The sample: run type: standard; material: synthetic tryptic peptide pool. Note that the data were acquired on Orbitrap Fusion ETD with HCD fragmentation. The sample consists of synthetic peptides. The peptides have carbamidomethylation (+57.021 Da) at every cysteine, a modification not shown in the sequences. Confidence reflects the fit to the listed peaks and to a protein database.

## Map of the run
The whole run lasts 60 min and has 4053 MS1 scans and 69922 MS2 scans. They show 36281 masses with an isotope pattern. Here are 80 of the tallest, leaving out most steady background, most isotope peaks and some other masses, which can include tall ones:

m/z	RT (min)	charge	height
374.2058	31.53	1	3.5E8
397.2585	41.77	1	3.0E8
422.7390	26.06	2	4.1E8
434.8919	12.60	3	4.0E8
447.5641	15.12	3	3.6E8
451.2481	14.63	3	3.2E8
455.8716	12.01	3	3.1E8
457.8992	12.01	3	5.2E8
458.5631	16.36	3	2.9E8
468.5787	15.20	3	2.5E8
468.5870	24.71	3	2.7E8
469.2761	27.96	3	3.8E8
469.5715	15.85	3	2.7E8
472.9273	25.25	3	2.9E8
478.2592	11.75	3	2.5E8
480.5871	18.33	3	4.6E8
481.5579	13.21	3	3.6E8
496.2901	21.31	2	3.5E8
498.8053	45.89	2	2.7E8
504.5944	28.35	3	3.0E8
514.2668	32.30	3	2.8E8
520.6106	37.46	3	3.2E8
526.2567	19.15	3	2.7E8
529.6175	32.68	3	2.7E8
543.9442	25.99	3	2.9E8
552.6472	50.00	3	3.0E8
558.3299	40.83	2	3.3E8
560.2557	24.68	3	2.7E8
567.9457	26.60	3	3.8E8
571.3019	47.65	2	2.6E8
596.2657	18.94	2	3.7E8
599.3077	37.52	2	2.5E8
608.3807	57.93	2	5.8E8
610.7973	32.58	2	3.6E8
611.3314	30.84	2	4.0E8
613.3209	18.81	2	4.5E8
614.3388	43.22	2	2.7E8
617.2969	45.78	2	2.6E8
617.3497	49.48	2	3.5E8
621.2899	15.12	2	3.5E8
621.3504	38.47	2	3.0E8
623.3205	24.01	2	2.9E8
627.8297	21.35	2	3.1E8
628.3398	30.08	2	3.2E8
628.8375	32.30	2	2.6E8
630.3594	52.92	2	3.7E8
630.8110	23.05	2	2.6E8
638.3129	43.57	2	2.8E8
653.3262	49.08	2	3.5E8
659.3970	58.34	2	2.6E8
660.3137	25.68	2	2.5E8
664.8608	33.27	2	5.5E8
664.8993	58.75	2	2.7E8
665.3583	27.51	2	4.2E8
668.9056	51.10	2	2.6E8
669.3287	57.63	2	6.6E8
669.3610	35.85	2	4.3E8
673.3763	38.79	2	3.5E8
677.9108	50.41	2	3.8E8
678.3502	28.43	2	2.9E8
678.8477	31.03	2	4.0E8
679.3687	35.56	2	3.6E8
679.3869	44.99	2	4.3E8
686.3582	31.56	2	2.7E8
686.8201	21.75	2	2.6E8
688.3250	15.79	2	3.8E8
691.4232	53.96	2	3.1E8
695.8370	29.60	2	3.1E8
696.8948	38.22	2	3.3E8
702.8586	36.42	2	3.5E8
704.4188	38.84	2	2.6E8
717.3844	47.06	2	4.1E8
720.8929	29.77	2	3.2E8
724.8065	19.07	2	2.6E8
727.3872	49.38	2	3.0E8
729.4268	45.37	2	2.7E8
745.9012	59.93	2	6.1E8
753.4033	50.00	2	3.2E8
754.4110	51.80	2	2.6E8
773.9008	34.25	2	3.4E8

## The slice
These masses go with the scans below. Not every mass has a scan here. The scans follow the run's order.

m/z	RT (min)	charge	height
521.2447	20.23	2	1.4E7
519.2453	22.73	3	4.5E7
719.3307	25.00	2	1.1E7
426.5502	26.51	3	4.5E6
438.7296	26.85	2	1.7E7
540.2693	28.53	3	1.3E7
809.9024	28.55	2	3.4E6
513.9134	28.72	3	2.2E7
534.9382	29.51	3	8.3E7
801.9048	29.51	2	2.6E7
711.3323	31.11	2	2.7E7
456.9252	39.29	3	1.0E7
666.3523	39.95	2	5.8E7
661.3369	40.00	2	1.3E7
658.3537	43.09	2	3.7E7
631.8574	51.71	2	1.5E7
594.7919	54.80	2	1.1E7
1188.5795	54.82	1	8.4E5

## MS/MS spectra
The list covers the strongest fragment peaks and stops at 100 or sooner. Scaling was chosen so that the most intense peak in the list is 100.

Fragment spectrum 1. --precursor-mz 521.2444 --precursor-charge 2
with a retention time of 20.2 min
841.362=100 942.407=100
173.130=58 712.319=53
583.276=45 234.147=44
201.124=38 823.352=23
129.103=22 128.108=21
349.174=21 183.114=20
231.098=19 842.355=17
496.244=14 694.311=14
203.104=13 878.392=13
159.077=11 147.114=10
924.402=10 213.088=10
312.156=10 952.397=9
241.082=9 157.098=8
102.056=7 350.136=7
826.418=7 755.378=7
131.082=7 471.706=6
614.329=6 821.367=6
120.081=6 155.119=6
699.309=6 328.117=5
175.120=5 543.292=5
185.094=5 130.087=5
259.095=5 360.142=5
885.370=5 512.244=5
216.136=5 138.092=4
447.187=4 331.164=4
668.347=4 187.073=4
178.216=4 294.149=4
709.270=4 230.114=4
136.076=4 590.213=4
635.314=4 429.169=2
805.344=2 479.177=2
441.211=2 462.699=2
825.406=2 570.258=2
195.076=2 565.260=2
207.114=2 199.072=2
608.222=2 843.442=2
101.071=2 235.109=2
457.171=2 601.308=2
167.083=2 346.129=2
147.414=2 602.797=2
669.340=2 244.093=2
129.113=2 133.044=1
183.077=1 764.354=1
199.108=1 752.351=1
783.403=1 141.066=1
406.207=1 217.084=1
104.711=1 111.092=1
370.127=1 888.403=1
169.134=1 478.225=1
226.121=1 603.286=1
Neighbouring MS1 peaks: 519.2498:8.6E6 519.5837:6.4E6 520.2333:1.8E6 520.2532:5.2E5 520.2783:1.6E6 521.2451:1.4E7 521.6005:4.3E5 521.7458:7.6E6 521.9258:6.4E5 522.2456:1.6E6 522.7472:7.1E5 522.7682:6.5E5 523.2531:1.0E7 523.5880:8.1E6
Annotation: 147.11 (y1 +K), 234.15 (y2 +S), 349.17 (y3 +D), 496.24 (y4 +F), 583.28 (y5 +S), 712.32 (y6 +E), 841.36 (y7 +E), 942.41 (y8 +T), 471.71 (y8^2+), 201.12 (b2 +VT), 129.10 (y1-H2O), 130.09 (y1-NH3), 216.14 (y2-H2O), 331.16 (y3-H2O), 478.23 (y4-H2O), 565.26 (y5-H2O), 694.31 (y6-H2O), 823.35 (y7-H2O), 924.40 (y8-H2O), 462.70 (y8-H2O^2+), 183.11 (b2-H2O), 312.16 (b3-H2O), 173.13 (a2), 199.07 (internal-ES-H2O), 203.10 (internal-TE-CO), 207.11 (internal-SF-CO), 213.09 (internal-TE-H2O), 217.08 (internal-ES), 231.10 (internal-TE), 235.11 (internal-SF), 241.08 (internal-EE-H2O), 259.10 (internal-EE), 328.12 (internal-EES-H2O), 346.13 (internal-EES), 350.14 (internal-SFD), 360.14 (internal-TEE), 479.18 (internal-ESFD), 102.06 (imm E), 120.08 (imm F), 842.36 (y7 M+1)
Proposed sequence: VTEESFDSK
Match probability: 99%
Other contenders: none

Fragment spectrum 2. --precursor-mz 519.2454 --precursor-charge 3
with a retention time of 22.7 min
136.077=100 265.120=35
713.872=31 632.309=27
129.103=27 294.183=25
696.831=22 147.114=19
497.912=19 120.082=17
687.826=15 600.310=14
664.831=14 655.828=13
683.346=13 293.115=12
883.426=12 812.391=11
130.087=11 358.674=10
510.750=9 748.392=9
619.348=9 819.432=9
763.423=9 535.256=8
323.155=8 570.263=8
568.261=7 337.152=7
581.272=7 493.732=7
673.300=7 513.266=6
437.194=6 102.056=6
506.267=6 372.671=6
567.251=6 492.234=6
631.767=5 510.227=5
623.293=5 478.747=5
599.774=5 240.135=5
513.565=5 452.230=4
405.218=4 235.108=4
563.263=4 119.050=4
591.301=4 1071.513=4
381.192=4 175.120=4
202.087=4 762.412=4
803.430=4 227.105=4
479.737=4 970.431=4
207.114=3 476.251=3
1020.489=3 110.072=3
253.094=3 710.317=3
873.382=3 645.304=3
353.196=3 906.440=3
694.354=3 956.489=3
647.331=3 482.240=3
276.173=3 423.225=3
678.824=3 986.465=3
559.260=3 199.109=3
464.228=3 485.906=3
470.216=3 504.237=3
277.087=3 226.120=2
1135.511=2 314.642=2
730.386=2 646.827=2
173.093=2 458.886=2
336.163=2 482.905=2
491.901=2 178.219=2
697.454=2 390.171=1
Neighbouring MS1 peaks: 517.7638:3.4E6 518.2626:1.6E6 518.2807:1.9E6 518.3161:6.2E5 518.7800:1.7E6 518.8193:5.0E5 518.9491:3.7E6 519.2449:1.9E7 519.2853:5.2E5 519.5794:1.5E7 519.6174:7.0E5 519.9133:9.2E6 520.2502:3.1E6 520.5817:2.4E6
Annotation: 147.11 (y1 +K), 294.18 (y2 +F), 423.23 (y3 +E), 570.26 (y4 +M[+15.9949]), 683.35 (y5 +L), 812.39 (y6 +E), 883.43 (y7 +A), 1020.49 (y8 +H), 510.75 (y8^2+), 1135.51 (y9 +D), 568.26 (y9^2+), 632.31 (y10^2+ +K), 696.83 (y11^2+ +E), 293.12 (b2 +YE), 673.30 (b5 +KDH), 337.15 (b5^2+), 372.67 (b6^2+ +A), 873.38 (b7 +E), 437.19 (b7^2+), 986.47 (b8 +L), 493.73 (b8^2+), 567.25 (b9^2+ +M[+15.9949]), 129.10 (y1-H2O), 130.09 (y1-NH3), 276.17 (y2-H2O), 405.22 (y3-H2O), 506.27 (y4-CH4SO), 619.35 (y5-CH4SO), 748.39 (y6-CH4SO), 819.43 (y7-CH4SO), 956.49 (y8-CH4SO), 478.75 (y8-CH4SO^2+), 1071.51 (y9-CH4SO), 559.26 (y9-H2O^2+), 600.31 (y10-CH4SO^2+), 664.83 (y11-CH4SO^2+), 687.83 (y11-H2O^2+), 265.12 (a2), 645.30 (a5), 497.91 (p-CH4SO^3+), 513.57 (p-NH3^3+), 253.09 (internal-DH), 277.09 (internal-M[+15.9949]E), 381.19 (internal-KDH), 390.17 (internal-ELM[+15.9949]), 452.23 (internal-KDHA), 510.23 (internal-EKDH), 102.06 (imm E), 110.07 (imm H), 120.08 (imm F), 136.08 (imm Y)
Proposed sequence: YEKDHAELM[+15.9949]EFK
Match probability: 99%
Other contenders: none

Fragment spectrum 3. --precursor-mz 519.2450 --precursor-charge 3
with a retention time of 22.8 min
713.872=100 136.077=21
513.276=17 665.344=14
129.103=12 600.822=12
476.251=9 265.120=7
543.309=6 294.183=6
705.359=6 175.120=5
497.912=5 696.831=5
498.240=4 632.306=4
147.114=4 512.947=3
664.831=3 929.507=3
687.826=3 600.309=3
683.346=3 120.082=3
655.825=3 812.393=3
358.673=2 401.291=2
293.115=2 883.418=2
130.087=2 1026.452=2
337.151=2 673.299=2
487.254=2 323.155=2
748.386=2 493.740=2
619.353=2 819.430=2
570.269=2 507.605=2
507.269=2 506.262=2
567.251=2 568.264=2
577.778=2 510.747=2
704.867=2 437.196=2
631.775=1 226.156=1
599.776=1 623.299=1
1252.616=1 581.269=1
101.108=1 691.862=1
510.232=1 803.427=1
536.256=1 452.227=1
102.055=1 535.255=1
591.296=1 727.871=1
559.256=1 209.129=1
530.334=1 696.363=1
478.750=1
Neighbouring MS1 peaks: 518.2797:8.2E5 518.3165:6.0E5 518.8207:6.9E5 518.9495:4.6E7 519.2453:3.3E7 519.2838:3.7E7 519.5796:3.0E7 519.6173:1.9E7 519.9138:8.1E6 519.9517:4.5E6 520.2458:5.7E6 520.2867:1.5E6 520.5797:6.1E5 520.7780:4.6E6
The same precursor as scan 2 and at about the same time. Recurring here: scan 2's y4, y5, y6, y7, y8^2+, y9^2+, y10^2+ and y11^2+.
Annotation: 147.11 (y1 +K), 294.18 (y2 +F), 570.27 (y4 +M[+15.9949]E), 683.35 (y5 +L), 812.39 (y6 +E), 883.42 (y7 +A), 510.75 (y8^2+ +H), 568.26 (y9^2+ +D), 632.31 (y10^2+ +K), 696.83 (y11^2+ +E), 293.12 (b2 +YE), 673.30 (b5 +KDH), 337.15 (b5^2+), 437.20 (b7^2+ +AE), 493.74 (b8^2+ +L), 567.25 (b9^2+ +M[+15.9949]), 631.78 (b10^2+ +E), 129.10 (y1-H2O), 130.09 (y1-NH3), 506.26 (y4-CH4SO), 619.35 (y5-CH4SO), 665.34 (y5-H2O), 748.39 (y6-CH4SO), 819.43 (y7-CH4SO), 478.75 (y8-CH4SO^2+), 536.26 (y9-CH4SO^2+), 559.26 (y9-H2O^2+), 600.31 (y10-CH4SO^2+), 623.30 (y10-H2O^2+), 664.83 (y11-CH4SO^2+), 687.83 (y11-H2O^2+), 265.12 (a2), 497.91 (p-CH4SO^3+), 452.23 (internal-KDHA), 510.23 (internal-EKDH), 101.11 (imm K), 102.06 (imm E), 120.08 (imm F), 136.08 (imm Y), 498.24 (p-CH4SO^3+ M+1)
Proposed sequence: YEKDHAELM[+15.9949]EFK
Match probability: 99%
Other contenders: none

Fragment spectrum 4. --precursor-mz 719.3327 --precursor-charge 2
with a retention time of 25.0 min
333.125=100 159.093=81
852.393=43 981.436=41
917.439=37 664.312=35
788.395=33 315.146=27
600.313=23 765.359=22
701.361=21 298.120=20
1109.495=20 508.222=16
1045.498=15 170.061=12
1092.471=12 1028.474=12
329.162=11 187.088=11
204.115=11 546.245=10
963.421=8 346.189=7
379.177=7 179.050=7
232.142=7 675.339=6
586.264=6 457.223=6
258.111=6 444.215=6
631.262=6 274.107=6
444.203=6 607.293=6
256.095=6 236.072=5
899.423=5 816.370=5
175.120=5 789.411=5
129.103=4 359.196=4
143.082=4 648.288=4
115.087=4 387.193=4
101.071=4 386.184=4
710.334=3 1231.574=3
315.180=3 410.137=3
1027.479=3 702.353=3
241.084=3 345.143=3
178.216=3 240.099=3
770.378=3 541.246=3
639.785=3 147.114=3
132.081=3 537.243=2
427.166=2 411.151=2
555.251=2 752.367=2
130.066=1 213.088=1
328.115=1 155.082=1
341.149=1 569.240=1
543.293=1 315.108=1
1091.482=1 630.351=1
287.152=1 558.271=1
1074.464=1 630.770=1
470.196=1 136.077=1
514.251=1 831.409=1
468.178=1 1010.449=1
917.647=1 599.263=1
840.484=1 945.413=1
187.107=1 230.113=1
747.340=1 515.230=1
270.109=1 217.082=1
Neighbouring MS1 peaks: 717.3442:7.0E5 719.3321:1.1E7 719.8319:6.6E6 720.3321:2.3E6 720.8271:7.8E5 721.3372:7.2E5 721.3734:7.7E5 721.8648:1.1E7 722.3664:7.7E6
Annotation: 175.12 (y1 +R), 232.14 (y2 +G), 379.18 (y3 +M[+15.9949]), 508.22 (y4 +E), 607.29 (y5 +V), 664.31 (y6 +G), 765.36 (y7 +T), 852.39 (y8 +S), 981.44 (y9 +E), 1109.50 (y10 +Q), 555.25 (y10^2+), 648.29 (y11^2+ +W), 143.08 (b2 +AA), 329.16 (b3 +W), 457.22 (b4 +Q), 586.26 (b5 +E), 315.18 (y3-CH4SO), 543.29 (y5-CH4SO), 600.31 (y6-CH4SO), 701.36 (y7-CH4SO), 788.40 (y8-CH4SO), 917.44 (y9-CH4SO), 963.42 (y9-H2O), 1045.50 (y10-CH4SO), 1091.48 (y10-H2O), 1092.47 (y10-NH3), 546.25 (y10-H2O^2+), 1231.57 (y11-CH4SO), 639.79 (y11-NH3^2+), 569.24 (b5-NH3), 115.09 (a2), 558.27 (a5), 217.08 (internal-ES), 230.11 (internal-QE-CO), 240.10 (internal-QE-H2O), 258.11 (internal-QE), 287.15 (internal-WQ-CO), 315.15 (internal-WQ), 345.14 (internal-QES), 386.18 (internal-AWQ), 387.19 (internal-TGVE), 515.23 (internal-AWQE), 101.07 (imm Q), 159.09 (imm W), 702.35 (y7-CH4SO M+1), 789.41 (y8-CH4SO M+1)
Proposed sequence: AAWQESTGVEM[+15.9949]GR
Match probability: 99%
Other contenders: none

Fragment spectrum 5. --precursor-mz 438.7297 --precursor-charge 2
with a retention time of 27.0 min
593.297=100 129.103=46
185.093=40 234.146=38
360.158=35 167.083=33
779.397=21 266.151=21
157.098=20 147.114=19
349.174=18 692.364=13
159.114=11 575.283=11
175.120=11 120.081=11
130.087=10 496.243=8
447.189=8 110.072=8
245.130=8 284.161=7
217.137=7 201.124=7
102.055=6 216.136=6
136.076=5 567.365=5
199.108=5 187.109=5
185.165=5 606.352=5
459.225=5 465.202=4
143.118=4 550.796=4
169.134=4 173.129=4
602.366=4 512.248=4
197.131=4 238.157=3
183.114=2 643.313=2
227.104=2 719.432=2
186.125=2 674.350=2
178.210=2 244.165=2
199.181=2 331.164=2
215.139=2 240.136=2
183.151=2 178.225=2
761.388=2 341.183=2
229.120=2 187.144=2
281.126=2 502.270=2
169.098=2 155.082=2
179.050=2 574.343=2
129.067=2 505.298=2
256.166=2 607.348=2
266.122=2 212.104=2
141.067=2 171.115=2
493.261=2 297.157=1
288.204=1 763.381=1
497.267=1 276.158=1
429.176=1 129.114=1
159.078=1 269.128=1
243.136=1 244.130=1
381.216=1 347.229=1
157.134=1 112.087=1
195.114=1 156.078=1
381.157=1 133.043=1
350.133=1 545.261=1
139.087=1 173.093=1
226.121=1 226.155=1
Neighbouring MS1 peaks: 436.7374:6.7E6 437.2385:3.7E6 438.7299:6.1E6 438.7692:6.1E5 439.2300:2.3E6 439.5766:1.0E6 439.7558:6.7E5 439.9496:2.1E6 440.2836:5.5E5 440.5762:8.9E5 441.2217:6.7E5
Annotation: 147.11 (y1 +K), 234.15 (y2 +S), 349.17 (y3 +D), 496.24 (y4 +F), 593.30 (y5 +P), 692.36 (y6 +V), 779.40 (y7 +S), 185.09 (b2 +PS), 284.16 (b3 +V), 381.22 (b4 +P), 643.31 (b6 +FD), 129.10 (y1-H2O), 130.09 (y1-NH3), 216.14 (y2-H2O), 331.16 (y3-H2O), 575.28 (y5-H2O), 674.35 (y6-H2O), 761.39 (y7-H2O), 167.08 (b2-H2O), 266.15 (b3-H2O), 157.10 (a2), 256.17 (a3), 159.11 (internal-SV-CO), 169.10 (internal-SV-H2O), 169.13 (internal-VP-CO), 187.11 (internal-SV), 197.13 (internal-VP), 217.14 (internal-PF-CO), 245.13 (internal-PF), 350.13 (internal-FDS), 360.16 (internal-PFD), 447.19 (internal-PFDS), 459.23 (internal-VPFD), 120.08 (imm F)
Proposed sequence: PSVPFDSK
Match probability: 99%
Other contenders: none

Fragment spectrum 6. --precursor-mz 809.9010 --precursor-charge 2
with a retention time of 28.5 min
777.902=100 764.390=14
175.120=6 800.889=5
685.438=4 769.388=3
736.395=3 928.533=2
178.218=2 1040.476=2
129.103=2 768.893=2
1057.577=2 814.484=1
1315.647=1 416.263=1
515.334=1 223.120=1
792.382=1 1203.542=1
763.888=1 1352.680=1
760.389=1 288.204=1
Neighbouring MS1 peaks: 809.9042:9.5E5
Annotation: 175.12 (y1 +R), 288.20 (y2 +L), 416.26 (y3 +Q), 515.33 (y4 +V), 685.44 (y6 +GI), 814.48 (y7 +E), 928.53 (y8 +N), 1057.58 (y9 +E), 1315.65 (y11 +EE), 736.40 (y12^2+ +R), 1203.54 (b10), 1040.48 (b9-CH4SO), 777.90 (p-CH4SO^2+), 800.89 (p-H2O^2+)
Proposed sequence: M[+15.9949]REEENEGIVQLR
Match probability: 99%
Other contenders: none

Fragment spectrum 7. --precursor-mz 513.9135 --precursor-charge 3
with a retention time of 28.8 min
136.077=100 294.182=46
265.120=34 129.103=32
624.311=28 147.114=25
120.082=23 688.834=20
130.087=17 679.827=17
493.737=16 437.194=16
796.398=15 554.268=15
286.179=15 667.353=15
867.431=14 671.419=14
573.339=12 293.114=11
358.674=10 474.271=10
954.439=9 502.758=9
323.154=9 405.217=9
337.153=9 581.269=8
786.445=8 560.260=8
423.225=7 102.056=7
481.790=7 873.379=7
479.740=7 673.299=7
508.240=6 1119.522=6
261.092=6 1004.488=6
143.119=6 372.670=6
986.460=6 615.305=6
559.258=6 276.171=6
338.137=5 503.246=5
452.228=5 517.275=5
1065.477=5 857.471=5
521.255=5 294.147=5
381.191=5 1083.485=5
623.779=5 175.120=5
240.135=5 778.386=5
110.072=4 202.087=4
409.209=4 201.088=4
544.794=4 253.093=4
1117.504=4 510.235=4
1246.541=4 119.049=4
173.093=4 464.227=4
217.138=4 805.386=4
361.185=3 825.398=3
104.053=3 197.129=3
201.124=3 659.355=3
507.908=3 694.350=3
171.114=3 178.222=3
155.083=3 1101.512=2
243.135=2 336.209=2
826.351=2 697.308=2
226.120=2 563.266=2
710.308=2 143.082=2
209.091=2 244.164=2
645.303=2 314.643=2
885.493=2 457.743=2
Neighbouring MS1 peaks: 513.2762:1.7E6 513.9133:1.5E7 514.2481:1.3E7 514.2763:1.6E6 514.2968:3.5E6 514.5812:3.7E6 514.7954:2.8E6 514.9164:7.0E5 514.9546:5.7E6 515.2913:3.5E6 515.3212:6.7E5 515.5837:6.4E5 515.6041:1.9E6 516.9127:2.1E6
Relative to scan 3, this peptide measures about 15.99 Da lighter. Recurring here: that scan's b2, b5, b5^2+, b7^2+, b8^2+, y1 and y2. Shifted by that mass, divided by the ion's charge: that scan's b9^2+ to 559.26, b10^2+ to 623.78, y4 to 554.27, y5 to 667.35, y6 to 796.40.
Annotation: 147.11 (y1 +K), 294.18 (y2 +F), 423.23 (y3 +E), 554.27 (y4 +M), 667.35 (y5 +L), 796.40 (y6 +E), 867.43 (y7 +A), 1004.49 (y8 +H), 502.76 (y8^2+), 1119.52 (y9 +D), 560.26 (y9^2+), 624.31 (y10^2+ +K), 688.83 (y11^2+ +E), 293.11 (b2 +YE), 673.30 (b5 +KDH), 337.15 (b5^2+), 372.67 (b6^2+ +A), 873.38 (b7 +E), 437.19 (b7^2+), 986.46 (b8 +L), 493.74 (b8^2+), 1117.50 (b9 +M), 559.26 (b9^2+), 1246.54 (b10 +E), 623.78 (b10^2+), 697.31 (b11^2+ +F), 129.10 (y1-H2O), 130.09 (y1-NH3), 276.17 (y2-H2O), 405.22 (y3-H2O), 778.39 (y6-H2O), 1101.51 (y9-H2O), 615.31 (y10-H2O^2+), 679.83 (y11-H2O^2+), 265.12 (a2), 645.30 (a5), 507.91 (p-H2O^3+), 508.24 (p-NH3^3+), 173.09 (internal-AE-CO), 201.09 (internal-AE), 243.14 (internal-EL), 253.09 (internal-DH), 261.09 (internal-ME), 381.19 (internal-KDH), 452.23 (internal-KDHA), 510.24 (internal-EKDH), 102.06 (imm E), 104.05 (imm M), 110.07 (imm H), 120.08 (imm F), 136.08 (imm Y)
Proposed sequence: YEKDHAELMEFK
Match probability: 99%
Other contenders: none

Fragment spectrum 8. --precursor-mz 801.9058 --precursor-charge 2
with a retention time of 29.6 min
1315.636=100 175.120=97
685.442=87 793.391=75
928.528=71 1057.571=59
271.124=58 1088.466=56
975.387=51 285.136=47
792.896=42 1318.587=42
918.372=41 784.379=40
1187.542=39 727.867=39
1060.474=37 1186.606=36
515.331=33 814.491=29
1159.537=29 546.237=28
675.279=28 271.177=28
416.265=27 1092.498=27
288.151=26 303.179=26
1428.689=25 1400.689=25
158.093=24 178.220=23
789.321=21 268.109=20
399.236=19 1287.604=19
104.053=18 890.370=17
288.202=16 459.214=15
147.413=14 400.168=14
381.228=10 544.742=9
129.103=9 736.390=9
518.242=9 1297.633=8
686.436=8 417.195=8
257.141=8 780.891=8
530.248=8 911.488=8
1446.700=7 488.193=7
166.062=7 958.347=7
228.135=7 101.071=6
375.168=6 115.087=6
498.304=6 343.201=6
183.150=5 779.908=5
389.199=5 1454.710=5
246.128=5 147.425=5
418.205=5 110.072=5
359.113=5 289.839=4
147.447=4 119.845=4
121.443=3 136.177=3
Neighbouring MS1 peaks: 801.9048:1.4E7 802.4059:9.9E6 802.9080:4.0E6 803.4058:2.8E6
Compared with scan 6, the neutral mass is about 15.99 Da lighter. Recurring here: scan 6's y2, y3, y4, y6, y7, y8, y9 and y12^2+. Shifted by that mass: that scan's b10 to 1187.54.
Annotation: 175.12 (y1 +R), 288.20 (y2 +L), 416.27 (y3 +Q), 515.33 (y4 +V), 685.44 (y6 +GI), 814.49 (y7 +E), 928.53 (y8 +N), 1057.57 (y9 +E), 1186.61 (y10 +E), 736.39 (y12^2+ +RE), 288.15 (b2 +MR), 417.20 (b3 +E), 546.24 (b4 +E), 675.28 (b5 +E), 789.32 (b6 +N), 918.37 (b7 +E), 975.39 (b8 +G), 488.19 (b8^2+), 1088.47 (b9 +I), 544.74 (b9^2+), 1187.54 (b10 +V), 1428.69 (b12 +QL), 158.09 (y1-NH3), 271.18 (y2-NH3), 399.24 (y3-NH3), 498.30 (y4-NH3), 911.49 (y8-NH3), 1454.71 (y12-NH3), 727.87 (y12-NH3^2+), 271.12 (b2-NH3), 400.17 (b3-NH3), 958.35 (b8-NH3), 389.20 (a3), 518.24 (a4), 890.37 (a7), 1060.47 (a9), 1159.54 (a10), 1400.69 (a12), 792.90 (p-H2O^2+), 793.39 (p-NH3^2+), 228.14 (internal-VQ), 101.07 (imm Q), 104.05 (imm M), 686.44 (y6 M+1)
Proposed sequence: MREEENEGIVQLR
Match probability: 99%
Other contenders: none

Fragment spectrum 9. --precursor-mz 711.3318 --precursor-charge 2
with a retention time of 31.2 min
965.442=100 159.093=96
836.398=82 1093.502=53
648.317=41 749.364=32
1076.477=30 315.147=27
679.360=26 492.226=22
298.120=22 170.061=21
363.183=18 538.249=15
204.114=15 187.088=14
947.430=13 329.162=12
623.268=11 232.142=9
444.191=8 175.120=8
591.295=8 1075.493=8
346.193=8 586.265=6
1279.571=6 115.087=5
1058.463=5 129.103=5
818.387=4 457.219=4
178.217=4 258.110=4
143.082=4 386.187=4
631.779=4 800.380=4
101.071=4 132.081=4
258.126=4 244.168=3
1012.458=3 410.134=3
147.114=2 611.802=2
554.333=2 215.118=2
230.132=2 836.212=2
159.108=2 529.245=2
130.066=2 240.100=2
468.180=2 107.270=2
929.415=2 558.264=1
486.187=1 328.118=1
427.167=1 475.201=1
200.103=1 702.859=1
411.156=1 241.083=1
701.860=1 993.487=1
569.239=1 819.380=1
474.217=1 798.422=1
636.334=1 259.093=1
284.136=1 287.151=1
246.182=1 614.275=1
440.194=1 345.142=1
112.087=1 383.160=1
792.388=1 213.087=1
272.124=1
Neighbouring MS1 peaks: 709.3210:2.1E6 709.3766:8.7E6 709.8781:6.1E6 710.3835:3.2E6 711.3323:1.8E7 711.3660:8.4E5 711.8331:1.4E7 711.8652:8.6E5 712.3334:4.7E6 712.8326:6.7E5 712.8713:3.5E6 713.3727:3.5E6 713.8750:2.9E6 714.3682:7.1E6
Relative to scan 4, this peptide measures about 16.00 Da lighter. Shared peaks include scan 4's b2, b3, b4, b5, y1 and y2. Shifted by that mass: scan 4's y3 to 363.18, y4 to 492.23, y5 to 591.30, y6 to 648.32, y7 to 749.36.
Annotation: 175.12 (y1 +R), 232.14 (y2 +G), 363.18 (y3 +M), 492.23 (y4 +E), 591.30 (y5 +V), 648.32 (y6 +G), 749.36 (y7 +T), 836.40 (y8 +S), 965.44 (y9 +E), 1093.50 (y10 +Q), 1279.57 (y11 +W), 143.08 (b2 +AA), 329.16 (b3 +W), 457.22 (b4 +Q), 586.27 (b5 +E), 215.12 (y2-NH3), 474.22 (y4-H2O), 475.20 (y4-NH3), 818.39 (y8-H2O), 947.43 (y9-H2O), 1075.49 (y10-H2O), 1076.48 (y10-NH3), 538.25 (y10-H2O^2+), 631.78 (y11-NH3^2+), 440.19 (b4-NH3), 569.24 (b5-NH3), 115.09 (a2), 558.26 (a5), 230.13 (internal-AW-CO), 240.10 (internal-QE-H2O), 258.11 (internal-QE), 258.13 (internal-AW), 287.15 (internal-WQ-CO), 315.15 (internal-WQ), 345.14 (internal-QES), 386.19 (internal-AWQ), 444.19 (internal-WQE), 101.07 (imm Q), 112.09 (imm R-NH3), 159.09 (imm W), 819.38 (y8-H2O M+1)
Proposed sequence: AAWQESTGVEMGR
Match probability: 99%
Other contenders: none

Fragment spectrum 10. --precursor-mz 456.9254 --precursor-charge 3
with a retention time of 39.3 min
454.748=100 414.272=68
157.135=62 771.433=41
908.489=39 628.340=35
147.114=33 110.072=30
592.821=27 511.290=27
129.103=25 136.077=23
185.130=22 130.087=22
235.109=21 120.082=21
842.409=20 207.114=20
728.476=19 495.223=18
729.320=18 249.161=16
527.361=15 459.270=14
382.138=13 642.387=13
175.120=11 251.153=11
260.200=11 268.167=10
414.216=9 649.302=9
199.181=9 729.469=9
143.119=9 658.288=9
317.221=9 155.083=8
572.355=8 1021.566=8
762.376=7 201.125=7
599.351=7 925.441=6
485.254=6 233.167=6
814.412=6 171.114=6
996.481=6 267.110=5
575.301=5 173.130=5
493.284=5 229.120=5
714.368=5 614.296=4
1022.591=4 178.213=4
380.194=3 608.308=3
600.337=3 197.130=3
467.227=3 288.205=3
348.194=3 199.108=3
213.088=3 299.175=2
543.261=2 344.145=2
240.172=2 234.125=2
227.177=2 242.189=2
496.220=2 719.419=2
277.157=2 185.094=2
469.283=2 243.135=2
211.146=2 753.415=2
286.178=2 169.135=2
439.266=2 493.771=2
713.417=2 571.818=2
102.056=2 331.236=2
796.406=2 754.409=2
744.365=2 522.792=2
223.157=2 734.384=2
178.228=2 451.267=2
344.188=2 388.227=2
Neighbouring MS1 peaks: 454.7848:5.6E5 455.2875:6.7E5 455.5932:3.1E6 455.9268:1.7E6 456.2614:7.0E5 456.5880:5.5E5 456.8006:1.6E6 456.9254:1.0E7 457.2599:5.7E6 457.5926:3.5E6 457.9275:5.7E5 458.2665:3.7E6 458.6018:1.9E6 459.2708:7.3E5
Annotation: 147.11 (y1 +K), 260.20 (y2 +L), 317.22 (y3 +G), 414.27 (y4 +P), 527.36 (y5 +I), 642.39 (y6 +D), 771.43 (y7 +E), 908.49 (y8 +H), 454.75 (y8^2+), 1021.57 (y9 +L), 511.29 (y9^2+), 592.82 (y10^2+ +Y), 628.34 (y11^2+ +A), 185.13 (b2 +LA), 348.19 (b3 +Y), 842.41 (b7), 129.10 (y1-H2O), 130.09 (y1-NH3), 242.19 (y2-H2O), 753.42 (y7-H2O), 754.41 (y7-NH3), 157.14 (a2), 814.41 (a7), 143.12 (internal-GL-CO), 155.08 (internal-PG), 171.11 (internal-GL), 201.13 (internal-DI-CO), 207.11 (internal-AY-CO), 211.15 (internal-IP), 223.16 (internal-LH-CO), 229.12 (internal-DI), 235.11 (internal-AY), 249.16 (internal-YL-CO), 251.15 (internal-LH), 267.11 (internal-HE), 268.17 (internal-IPG), 277.16 (internal-YL), 380.19 (internal-LHE), 382.14 (internal-HED), 414.22 (internal-YLH), 485.25 (internal-AYLH), 495.22 (internal-LHED), 543.26 (internal-YLHE), 102.06 (imm E), 110.07 (imm H), 136.08 (imm Y), 496.22 (internal-LHED M+1)
Proposed sequence: LAYLHEDIPGLK
Match probability: 99%
Other contenders: none

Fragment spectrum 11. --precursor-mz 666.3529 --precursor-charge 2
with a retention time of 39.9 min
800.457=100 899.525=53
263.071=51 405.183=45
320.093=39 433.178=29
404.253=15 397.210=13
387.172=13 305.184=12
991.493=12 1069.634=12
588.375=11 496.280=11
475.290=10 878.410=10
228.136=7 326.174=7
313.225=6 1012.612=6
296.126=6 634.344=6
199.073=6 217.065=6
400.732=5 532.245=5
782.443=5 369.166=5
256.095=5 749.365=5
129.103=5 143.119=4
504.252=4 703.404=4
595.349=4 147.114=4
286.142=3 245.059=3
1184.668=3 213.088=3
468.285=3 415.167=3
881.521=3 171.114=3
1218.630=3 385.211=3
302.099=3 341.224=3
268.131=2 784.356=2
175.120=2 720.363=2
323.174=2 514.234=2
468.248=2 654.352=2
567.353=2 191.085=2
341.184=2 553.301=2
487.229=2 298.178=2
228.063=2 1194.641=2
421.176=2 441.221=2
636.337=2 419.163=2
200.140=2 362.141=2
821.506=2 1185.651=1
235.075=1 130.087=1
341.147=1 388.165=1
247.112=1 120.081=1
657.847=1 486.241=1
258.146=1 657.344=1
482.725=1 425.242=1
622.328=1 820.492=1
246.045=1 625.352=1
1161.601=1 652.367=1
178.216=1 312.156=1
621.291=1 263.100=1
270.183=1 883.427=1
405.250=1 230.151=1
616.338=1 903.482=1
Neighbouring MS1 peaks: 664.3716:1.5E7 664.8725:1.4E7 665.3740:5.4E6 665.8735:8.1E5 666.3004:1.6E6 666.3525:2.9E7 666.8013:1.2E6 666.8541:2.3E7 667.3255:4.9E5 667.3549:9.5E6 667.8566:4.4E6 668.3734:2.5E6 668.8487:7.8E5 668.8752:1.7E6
Annotation: 147.11 (y1 +K), 305.18 (y3 +GT), 404.25 (y4 +V), 475.29 (y5 +A), 588.38 (y6 +I), 703.40 (y7 +D), 800.46 (y8 +P), 400.73 (y8^2+), 899.53 (y9 +V), 1012.61 (y10 +I), 1069.63 (y11 +G), 1184.67 (y12 +D), 263.07 (b2 +M[+15.9949]D), 320.09 (b3 +G), 433.18 (b4 +I), 532.25 (b5 +V), 129.10 (y1-H2O), 130.09 (y1-NH3), 230.15 (y2-H2O), 782.44 (y8-H2O), 881.52 (y9-H2O), 199.07 (b2-CH4SO), 245.06 (b2-H2O), 256.10 (b3-CH4SO), 415.17 (b4-H2O), 468.25 (b5-CH4SO), 514.23 (b5-H2O), 235.08 (a2), 405.18 (a4), 504.25 (a5), 634.34 (p-CH4SO^2+), 657.34 (p-H2O^2+), 143.12 (internal-GI-CO), 171.11 (internal-GI), 213.09 (internal-PD), 228.14 (internal-AVG), 258.15 (internal-VGT), 270.18 (internal-GIV), 286.14 (internal-DGI), 312.16 (internal-VPD), 326.17 (internal-PDI), 341.22 (internal-IAVG), 385.21 (internal-DGIV), 397.21 (internal-PDIA), 425.24 (internal-IVPD), 496.28 (internal-PDIAV), 553.30 (internal-PDIAVG), 405.25 (y4 M+1), 657.85 (p-H2O^2+ M+1)
Proposed sequence: M[+15.9949]DGIVPDIAVGTK
Match probability: 99%
Other contenders: none

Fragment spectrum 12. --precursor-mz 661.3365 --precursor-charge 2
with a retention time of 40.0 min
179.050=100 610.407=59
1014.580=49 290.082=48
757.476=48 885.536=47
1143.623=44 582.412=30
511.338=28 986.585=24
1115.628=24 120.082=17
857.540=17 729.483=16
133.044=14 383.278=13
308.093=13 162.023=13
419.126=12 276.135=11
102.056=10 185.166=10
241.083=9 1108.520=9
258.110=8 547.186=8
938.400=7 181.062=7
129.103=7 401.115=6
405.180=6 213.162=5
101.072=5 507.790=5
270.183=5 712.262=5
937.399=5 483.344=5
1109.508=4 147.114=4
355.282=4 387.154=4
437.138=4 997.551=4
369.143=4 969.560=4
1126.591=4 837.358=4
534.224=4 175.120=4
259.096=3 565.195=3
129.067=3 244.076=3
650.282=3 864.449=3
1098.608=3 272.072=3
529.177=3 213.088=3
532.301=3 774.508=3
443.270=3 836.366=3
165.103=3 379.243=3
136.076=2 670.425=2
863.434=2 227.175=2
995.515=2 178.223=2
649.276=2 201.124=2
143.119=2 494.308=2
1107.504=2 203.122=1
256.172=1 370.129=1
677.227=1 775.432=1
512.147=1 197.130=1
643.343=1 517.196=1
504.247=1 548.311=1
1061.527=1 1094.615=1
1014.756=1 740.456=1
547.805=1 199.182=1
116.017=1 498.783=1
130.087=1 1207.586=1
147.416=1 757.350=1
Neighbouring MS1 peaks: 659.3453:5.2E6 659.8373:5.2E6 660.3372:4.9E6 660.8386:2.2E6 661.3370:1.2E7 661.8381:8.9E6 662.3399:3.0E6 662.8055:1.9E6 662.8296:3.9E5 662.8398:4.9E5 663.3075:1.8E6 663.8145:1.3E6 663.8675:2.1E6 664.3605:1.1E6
Annotation: 179.05 (y1 +C), 308.09 (y2 +E), 437.14 (y3 +E), 565.20 (y4 +Q), 712.26 (y5 +F), 383.28 (b3 +RLL), 511.34 (b4 +Q), 610.41 (b5 +V), 757.48 (b6 +F), 379.24 (b6^2+), 885.54 (b7 +Q), 443.27 (b7^2+), 1014.58 (b8 +E), 507.79 (b8^2+), 1143.62 (b9 +E), 290.08 (y2-H2O), 419.13 (y3-H2O), 547.19 (y4-H2O), 494.31 (b4-NH3), 740.46 (b6-NH3), 997.55 (b8-NH3), 498.78 (b8-H2O^2+), 1126.59 (b9-NH3), 355.28 (a3), 483.34 (a4), 582.41 (a5), 729.48 (a6), 857.54 (a7), 986.59 (a8), 1115.63 (a9), 199.18 (internal-LL-CO), 227.18 (internal-LL), 241.08 (internal-EE-H2O), 258.11 (internal-QE), 259.10 (internal-EE), 276.14 (internal-FQ), 369.14 (internal-QEE-H2O), 387.15 (internal-QEE), 405.18 (internal-FQE), 504.25 (internal-VFQE), 534.22 (internal-FQEE), 101.07 (imm Q), 102.06 (imm E), 120.08 (imm F), 133.04 (imm C(cam))
Proposed sequence: RLLQVFQEEC
Match probability: 99%
Other contenders: none

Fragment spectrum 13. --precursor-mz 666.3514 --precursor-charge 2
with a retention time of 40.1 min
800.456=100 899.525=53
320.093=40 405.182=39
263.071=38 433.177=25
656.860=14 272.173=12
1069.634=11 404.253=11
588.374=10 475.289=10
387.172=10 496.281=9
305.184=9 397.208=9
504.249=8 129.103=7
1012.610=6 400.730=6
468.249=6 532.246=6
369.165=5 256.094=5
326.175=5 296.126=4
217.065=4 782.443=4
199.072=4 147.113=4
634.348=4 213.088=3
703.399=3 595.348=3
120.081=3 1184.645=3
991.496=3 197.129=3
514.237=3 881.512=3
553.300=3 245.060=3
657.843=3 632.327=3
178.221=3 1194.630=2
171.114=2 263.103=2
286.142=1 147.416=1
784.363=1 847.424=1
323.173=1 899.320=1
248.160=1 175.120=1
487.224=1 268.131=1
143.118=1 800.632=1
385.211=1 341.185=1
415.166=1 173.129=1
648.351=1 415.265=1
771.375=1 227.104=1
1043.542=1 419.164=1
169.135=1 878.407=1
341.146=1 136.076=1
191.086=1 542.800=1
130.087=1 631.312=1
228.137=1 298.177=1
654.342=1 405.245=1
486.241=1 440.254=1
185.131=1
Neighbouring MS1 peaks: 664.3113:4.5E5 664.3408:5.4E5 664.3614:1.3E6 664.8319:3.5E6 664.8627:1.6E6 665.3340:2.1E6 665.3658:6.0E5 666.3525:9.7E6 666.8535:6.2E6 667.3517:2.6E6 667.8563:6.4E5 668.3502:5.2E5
Same precursor as scan 11 and at about the same time. Recurring here: that scan's y5, y6, y7, y8, y8^2+, y9, y10 and y11.
Annotation: 147.11 (y1 +K), 248.16 (y2 +T), 305.18 (y3 +G), 404.25 (y4 +V), 475.29 (y5 +A), 588.37 (y6 +I), 703.40 (y7 +D), 800.46 (y8 +P), 400.73 (y8^2+), 899.53 (y9 +V), 1012.61 (y10 +I), 1069.63 (y11 +G), 263.07 (b2 +M[+15.9949]D), 320.09 (b3 +G), 433.18 (b4 +I), 532.25 (b5 +V), 129.10 (y1-H2O), 130.09 (y1-NH3), 782.44 (y8-H2O), 881.51 (y9-H2O), 199.07 (b2-CH4SO), 245.06 (b2-H2O), 256.09 (b3-CH4SO), 415.17 (b4-H2O), 468.25 (b5-CH4SO), 514.24 (b5-H2O), 405.18 (a4), 504.25 (a5), 634.35 (p-CH4SO^2+), 657.84 (p-NH3^2+), 143.12 (internal-GI-CO), 169.14 (internal-VP-CO), 171.11 (internal-GI), 185.13 (internal-IA), 197.13 (internal-VP), 213.09 (internal-PD), 228.14 (internal-AVG), 286.14 (internal-DGI), 326.18 (internal-PDI), 385.21 (internal-DGIV), 397.21 (internal-PDIA), 496.28 (internal-PDIAV), 553.30 (internal-PDIAVG)
Proposed sequence: M[+15.9949]DGIVPDIAVGTK
Match probability: 99%
Other contenders: none

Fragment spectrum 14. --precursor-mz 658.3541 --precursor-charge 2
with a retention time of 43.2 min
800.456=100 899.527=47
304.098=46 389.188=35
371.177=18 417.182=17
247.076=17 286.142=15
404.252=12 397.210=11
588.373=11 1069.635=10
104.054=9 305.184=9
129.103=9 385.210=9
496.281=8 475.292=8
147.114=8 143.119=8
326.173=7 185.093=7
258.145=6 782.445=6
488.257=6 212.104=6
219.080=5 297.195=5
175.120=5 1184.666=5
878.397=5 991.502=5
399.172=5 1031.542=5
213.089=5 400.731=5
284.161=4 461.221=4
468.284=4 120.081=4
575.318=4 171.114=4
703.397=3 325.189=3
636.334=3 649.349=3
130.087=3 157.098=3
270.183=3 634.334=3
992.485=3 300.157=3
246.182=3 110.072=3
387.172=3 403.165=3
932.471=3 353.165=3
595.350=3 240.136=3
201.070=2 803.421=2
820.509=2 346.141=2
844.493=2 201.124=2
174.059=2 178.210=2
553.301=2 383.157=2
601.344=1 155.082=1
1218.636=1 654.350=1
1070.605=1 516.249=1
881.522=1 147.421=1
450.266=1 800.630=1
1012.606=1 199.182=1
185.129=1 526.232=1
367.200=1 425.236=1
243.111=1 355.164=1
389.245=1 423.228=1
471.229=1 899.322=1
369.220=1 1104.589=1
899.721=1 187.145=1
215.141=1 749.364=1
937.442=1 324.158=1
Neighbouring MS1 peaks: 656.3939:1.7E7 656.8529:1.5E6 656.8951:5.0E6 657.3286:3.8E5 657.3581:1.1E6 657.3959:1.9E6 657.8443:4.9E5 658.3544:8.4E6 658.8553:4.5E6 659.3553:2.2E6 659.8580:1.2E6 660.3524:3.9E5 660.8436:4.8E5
Compared with scan 13, this peptide measures about 15.99 Da lighter. Shared peaks include scan 13's y5, y6, y7, y8, y8^2+, y9, y10 and y11. Shifted by that mass: that scan's b2 to 247.08, b3 to 304.10, b4 to 417.18, b5 to 516.25.
Annotation: 147.11 (y1 +K), 305.18 (y3 +GT), 404.25 (y4 +V), 475.29 (y5 +A), 588.37 (y6 +I), 703.40 (y7 +D), 800.46 (y8 +P), 400.73 (y8^2+), 899.53 (y9 +V), 450.27 (y9^2+), 1012.61 (y10 +I), 1069.64 (y11 +G), 1184.67 (y12 +D), 247.08 (b2 +MD), 304.10 (b3 +G), 417.18 (b4 +I), 516.25 (b5 +V), 129.10 (y1-H2O), 130.09 (y1-NH3), 782.45 (y8-H2O), 881.52 (y9-H2O), 399.17 (b4-H2O), 219.08 (a2), 389.19 (a4), 488.26 (a5), 649.35 (p-H2O^2+), 143.12 (internal-GI-CO), 157.10 (internal-VG), 171.11 (internal-GI), 185.09 (internal-PD-CO), 185.13 (internal-IA), 213.09 (internal-PD), 240.14 (internal-VGT-H2O), 258.15 (internal-VGT), 270.18 (internal-GIV), 286.14 (internal-DGI), 300.16 (internal-DIA), 326.17 (internal-PDI), 385.21 (internal-DGIV), 397.21 (internal-PDIA), 425.24 (internal-IVPD), 496.28 (internal-PDIAV), 553.30 (internal-PDIAVG), 104.05 (imm M)
Proposed sequence: MDGIVPDIAVGTK
Match probability: 99%
Other contenders: none

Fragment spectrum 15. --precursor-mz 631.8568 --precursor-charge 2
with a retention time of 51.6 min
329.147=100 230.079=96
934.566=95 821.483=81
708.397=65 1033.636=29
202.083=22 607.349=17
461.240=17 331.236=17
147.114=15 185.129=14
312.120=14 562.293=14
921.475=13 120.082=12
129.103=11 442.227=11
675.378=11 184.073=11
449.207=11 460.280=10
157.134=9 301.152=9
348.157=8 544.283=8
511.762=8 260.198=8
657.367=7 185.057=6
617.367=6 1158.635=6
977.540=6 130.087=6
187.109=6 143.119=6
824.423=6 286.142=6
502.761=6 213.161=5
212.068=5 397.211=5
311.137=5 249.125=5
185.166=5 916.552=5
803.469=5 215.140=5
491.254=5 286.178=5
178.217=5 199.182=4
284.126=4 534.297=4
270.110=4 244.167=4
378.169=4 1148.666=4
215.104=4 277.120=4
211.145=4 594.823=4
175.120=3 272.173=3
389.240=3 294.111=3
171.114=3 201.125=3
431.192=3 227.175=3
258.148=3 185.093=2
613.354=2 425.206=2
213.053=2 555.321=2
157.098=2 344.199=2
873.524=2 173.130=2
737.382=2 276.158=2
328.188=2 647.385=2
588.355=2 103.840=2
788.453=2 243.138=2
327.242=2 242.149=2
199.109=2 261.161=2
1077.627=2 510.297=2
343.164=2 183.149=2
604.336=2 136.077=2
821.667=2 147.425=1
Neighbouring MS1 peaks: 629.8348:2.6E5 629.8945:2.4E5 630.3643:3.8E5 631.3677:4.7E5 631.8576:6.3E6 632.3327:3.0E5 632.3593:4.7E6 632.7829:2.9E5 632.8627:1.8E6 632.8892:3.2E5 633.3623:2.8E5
Annotation: 147.11 (y1 +K), 260.20 (y2 +L), 331.24 (y3 +A), 460.28 (y4 +E), 607.35 (y5 +F), 708.40 (y6 +T), 821.48 (y7 +L), 934.57 (y8 +L), 1033.64 (y9 +V), 1148.67 (y10 +D), 230.08 (b2 +ND), 329.15 (b3 +V), 555.32 (b5 +LL), 129.10 (y1-H2O), 130.09 (y1-NH3), 803.47 (y7-H2O), 916.55 (y8-H2O), 212.07 (b2-H2O), 213.05 (b2-NH3), 311.14 (b3-H2O), 312.12 (b3-NH3), 425.21 (b4-NH3), 202.08 (a2), 301.15 (a3), 157.13 (internal-AL-CO), 185.13 (internal-AL), 185.17 (internal-VL-CO), 187.11 (internal-DV-CO), 199.18 (internal-LL-CO), 213.16 (internal-VL), 215.10 (internal-DV), 215.14 (internal-LT), 227.18 (internal-LL), 249.13 (internal-TF), 277.12 (internal-FE), 328.19 (internal-DVL), 348.16 (internal-FEA), 378.17 (internal-TFE), 449.21 (internal-TFEA), 461.24 (internal-FEAL), 491.25 (internal-LTFE), 120.08 (imm F)
Proposed sequence: NDVLLTFEALK
Match probability: 99%
Other contenders: none

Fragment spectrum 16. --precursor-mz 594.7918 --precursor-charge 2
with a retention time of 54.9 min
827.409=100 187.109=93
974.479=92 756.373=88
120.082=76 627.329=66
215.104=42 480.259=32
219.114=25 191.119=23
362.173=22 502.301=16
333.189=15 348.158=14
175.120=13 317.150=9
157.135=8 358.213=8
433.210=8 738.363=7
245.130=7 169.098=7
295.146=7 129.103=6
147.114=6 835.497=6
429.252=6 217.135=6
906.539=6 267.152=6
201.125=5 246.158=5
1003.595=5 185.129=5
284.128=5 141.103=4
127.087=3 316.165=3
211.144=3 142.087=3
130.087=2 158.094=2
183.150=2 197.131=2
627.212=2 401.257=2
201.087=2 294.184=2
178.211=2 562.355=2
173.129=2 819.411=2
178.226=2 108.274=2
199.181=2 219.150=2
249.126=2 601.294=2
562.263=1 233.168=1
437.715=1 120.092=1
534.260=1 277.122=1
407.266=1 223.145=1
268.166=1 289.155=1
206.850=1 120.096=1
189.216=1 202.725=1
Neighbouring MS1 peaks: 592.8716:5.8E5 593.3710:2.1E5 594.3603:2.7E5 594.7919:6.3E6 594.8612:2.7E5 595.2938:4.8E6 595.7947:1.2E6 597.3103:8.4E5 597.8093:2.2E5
Annotation: 175.12 (y1 +R), 246.16 (y2 +A), 333.19 (y3 +S), 480.26 (y4 +F), 627.33 (y5 +F), 756.37 (y6 +E), 827.41 (y7 +A), 974.48 (y8 +F), 215.10 (b2 +DV), 362.17 (b3 +F), 433.21 (b4 +A), 158.09 (y1-NH3), 316.17 (y3-NH3), 738.36 (y6-H2O), 187.11 (a2), 191.12 (internal-FA-CO), 201.09 (internal-AE), 219.11 (internal-FA), 249.13 (internal-EF-CO), 267.15 (internal-FF-CO), 277.12 (internal-EF), 295.15 (internal-FF), 348.16 (internal-FAE), 120.08 (imm F)
Proposed sequence: DVFAEFFSAR
Match probability: 99%
Other contenders: none

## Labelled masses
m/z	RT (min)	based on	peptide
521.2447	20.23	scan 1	VTEESFDSK
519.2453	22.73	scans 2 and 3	YEKDHAELM[+15.9949]EFK
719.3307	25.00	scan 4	AAWQESTGVEM[+15.9949]GR
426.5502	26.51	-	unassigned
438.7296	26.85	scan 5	PSVPFDSK
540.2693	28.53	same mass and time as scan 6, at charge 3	M[+15.9949]REEENEGIVQLR
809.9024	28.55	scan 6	M[+15.9949]REEENEGIVQLR
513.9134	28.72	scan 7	YEKDHAELMEFK
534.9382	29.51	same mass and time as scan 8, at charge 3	MREEENEGIVQLR
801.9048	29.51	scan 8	MREEENEGIVQLR
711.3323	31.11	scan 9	AAWQESTGVEMGR
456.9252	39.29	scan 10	LAYLHEDIPGLK
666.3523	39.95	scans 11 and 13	M[+15.9949]DGIVPDIAVGTK
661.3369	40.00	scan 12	RLLQVFQEEC
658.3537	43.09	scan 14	MDGIVPDIAVGTK
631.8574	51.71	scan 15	NDVLLTFEALK
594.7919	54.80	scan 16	DVFAEFFSAR
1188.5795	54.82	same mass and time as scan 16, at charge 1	DVFAEFFSAR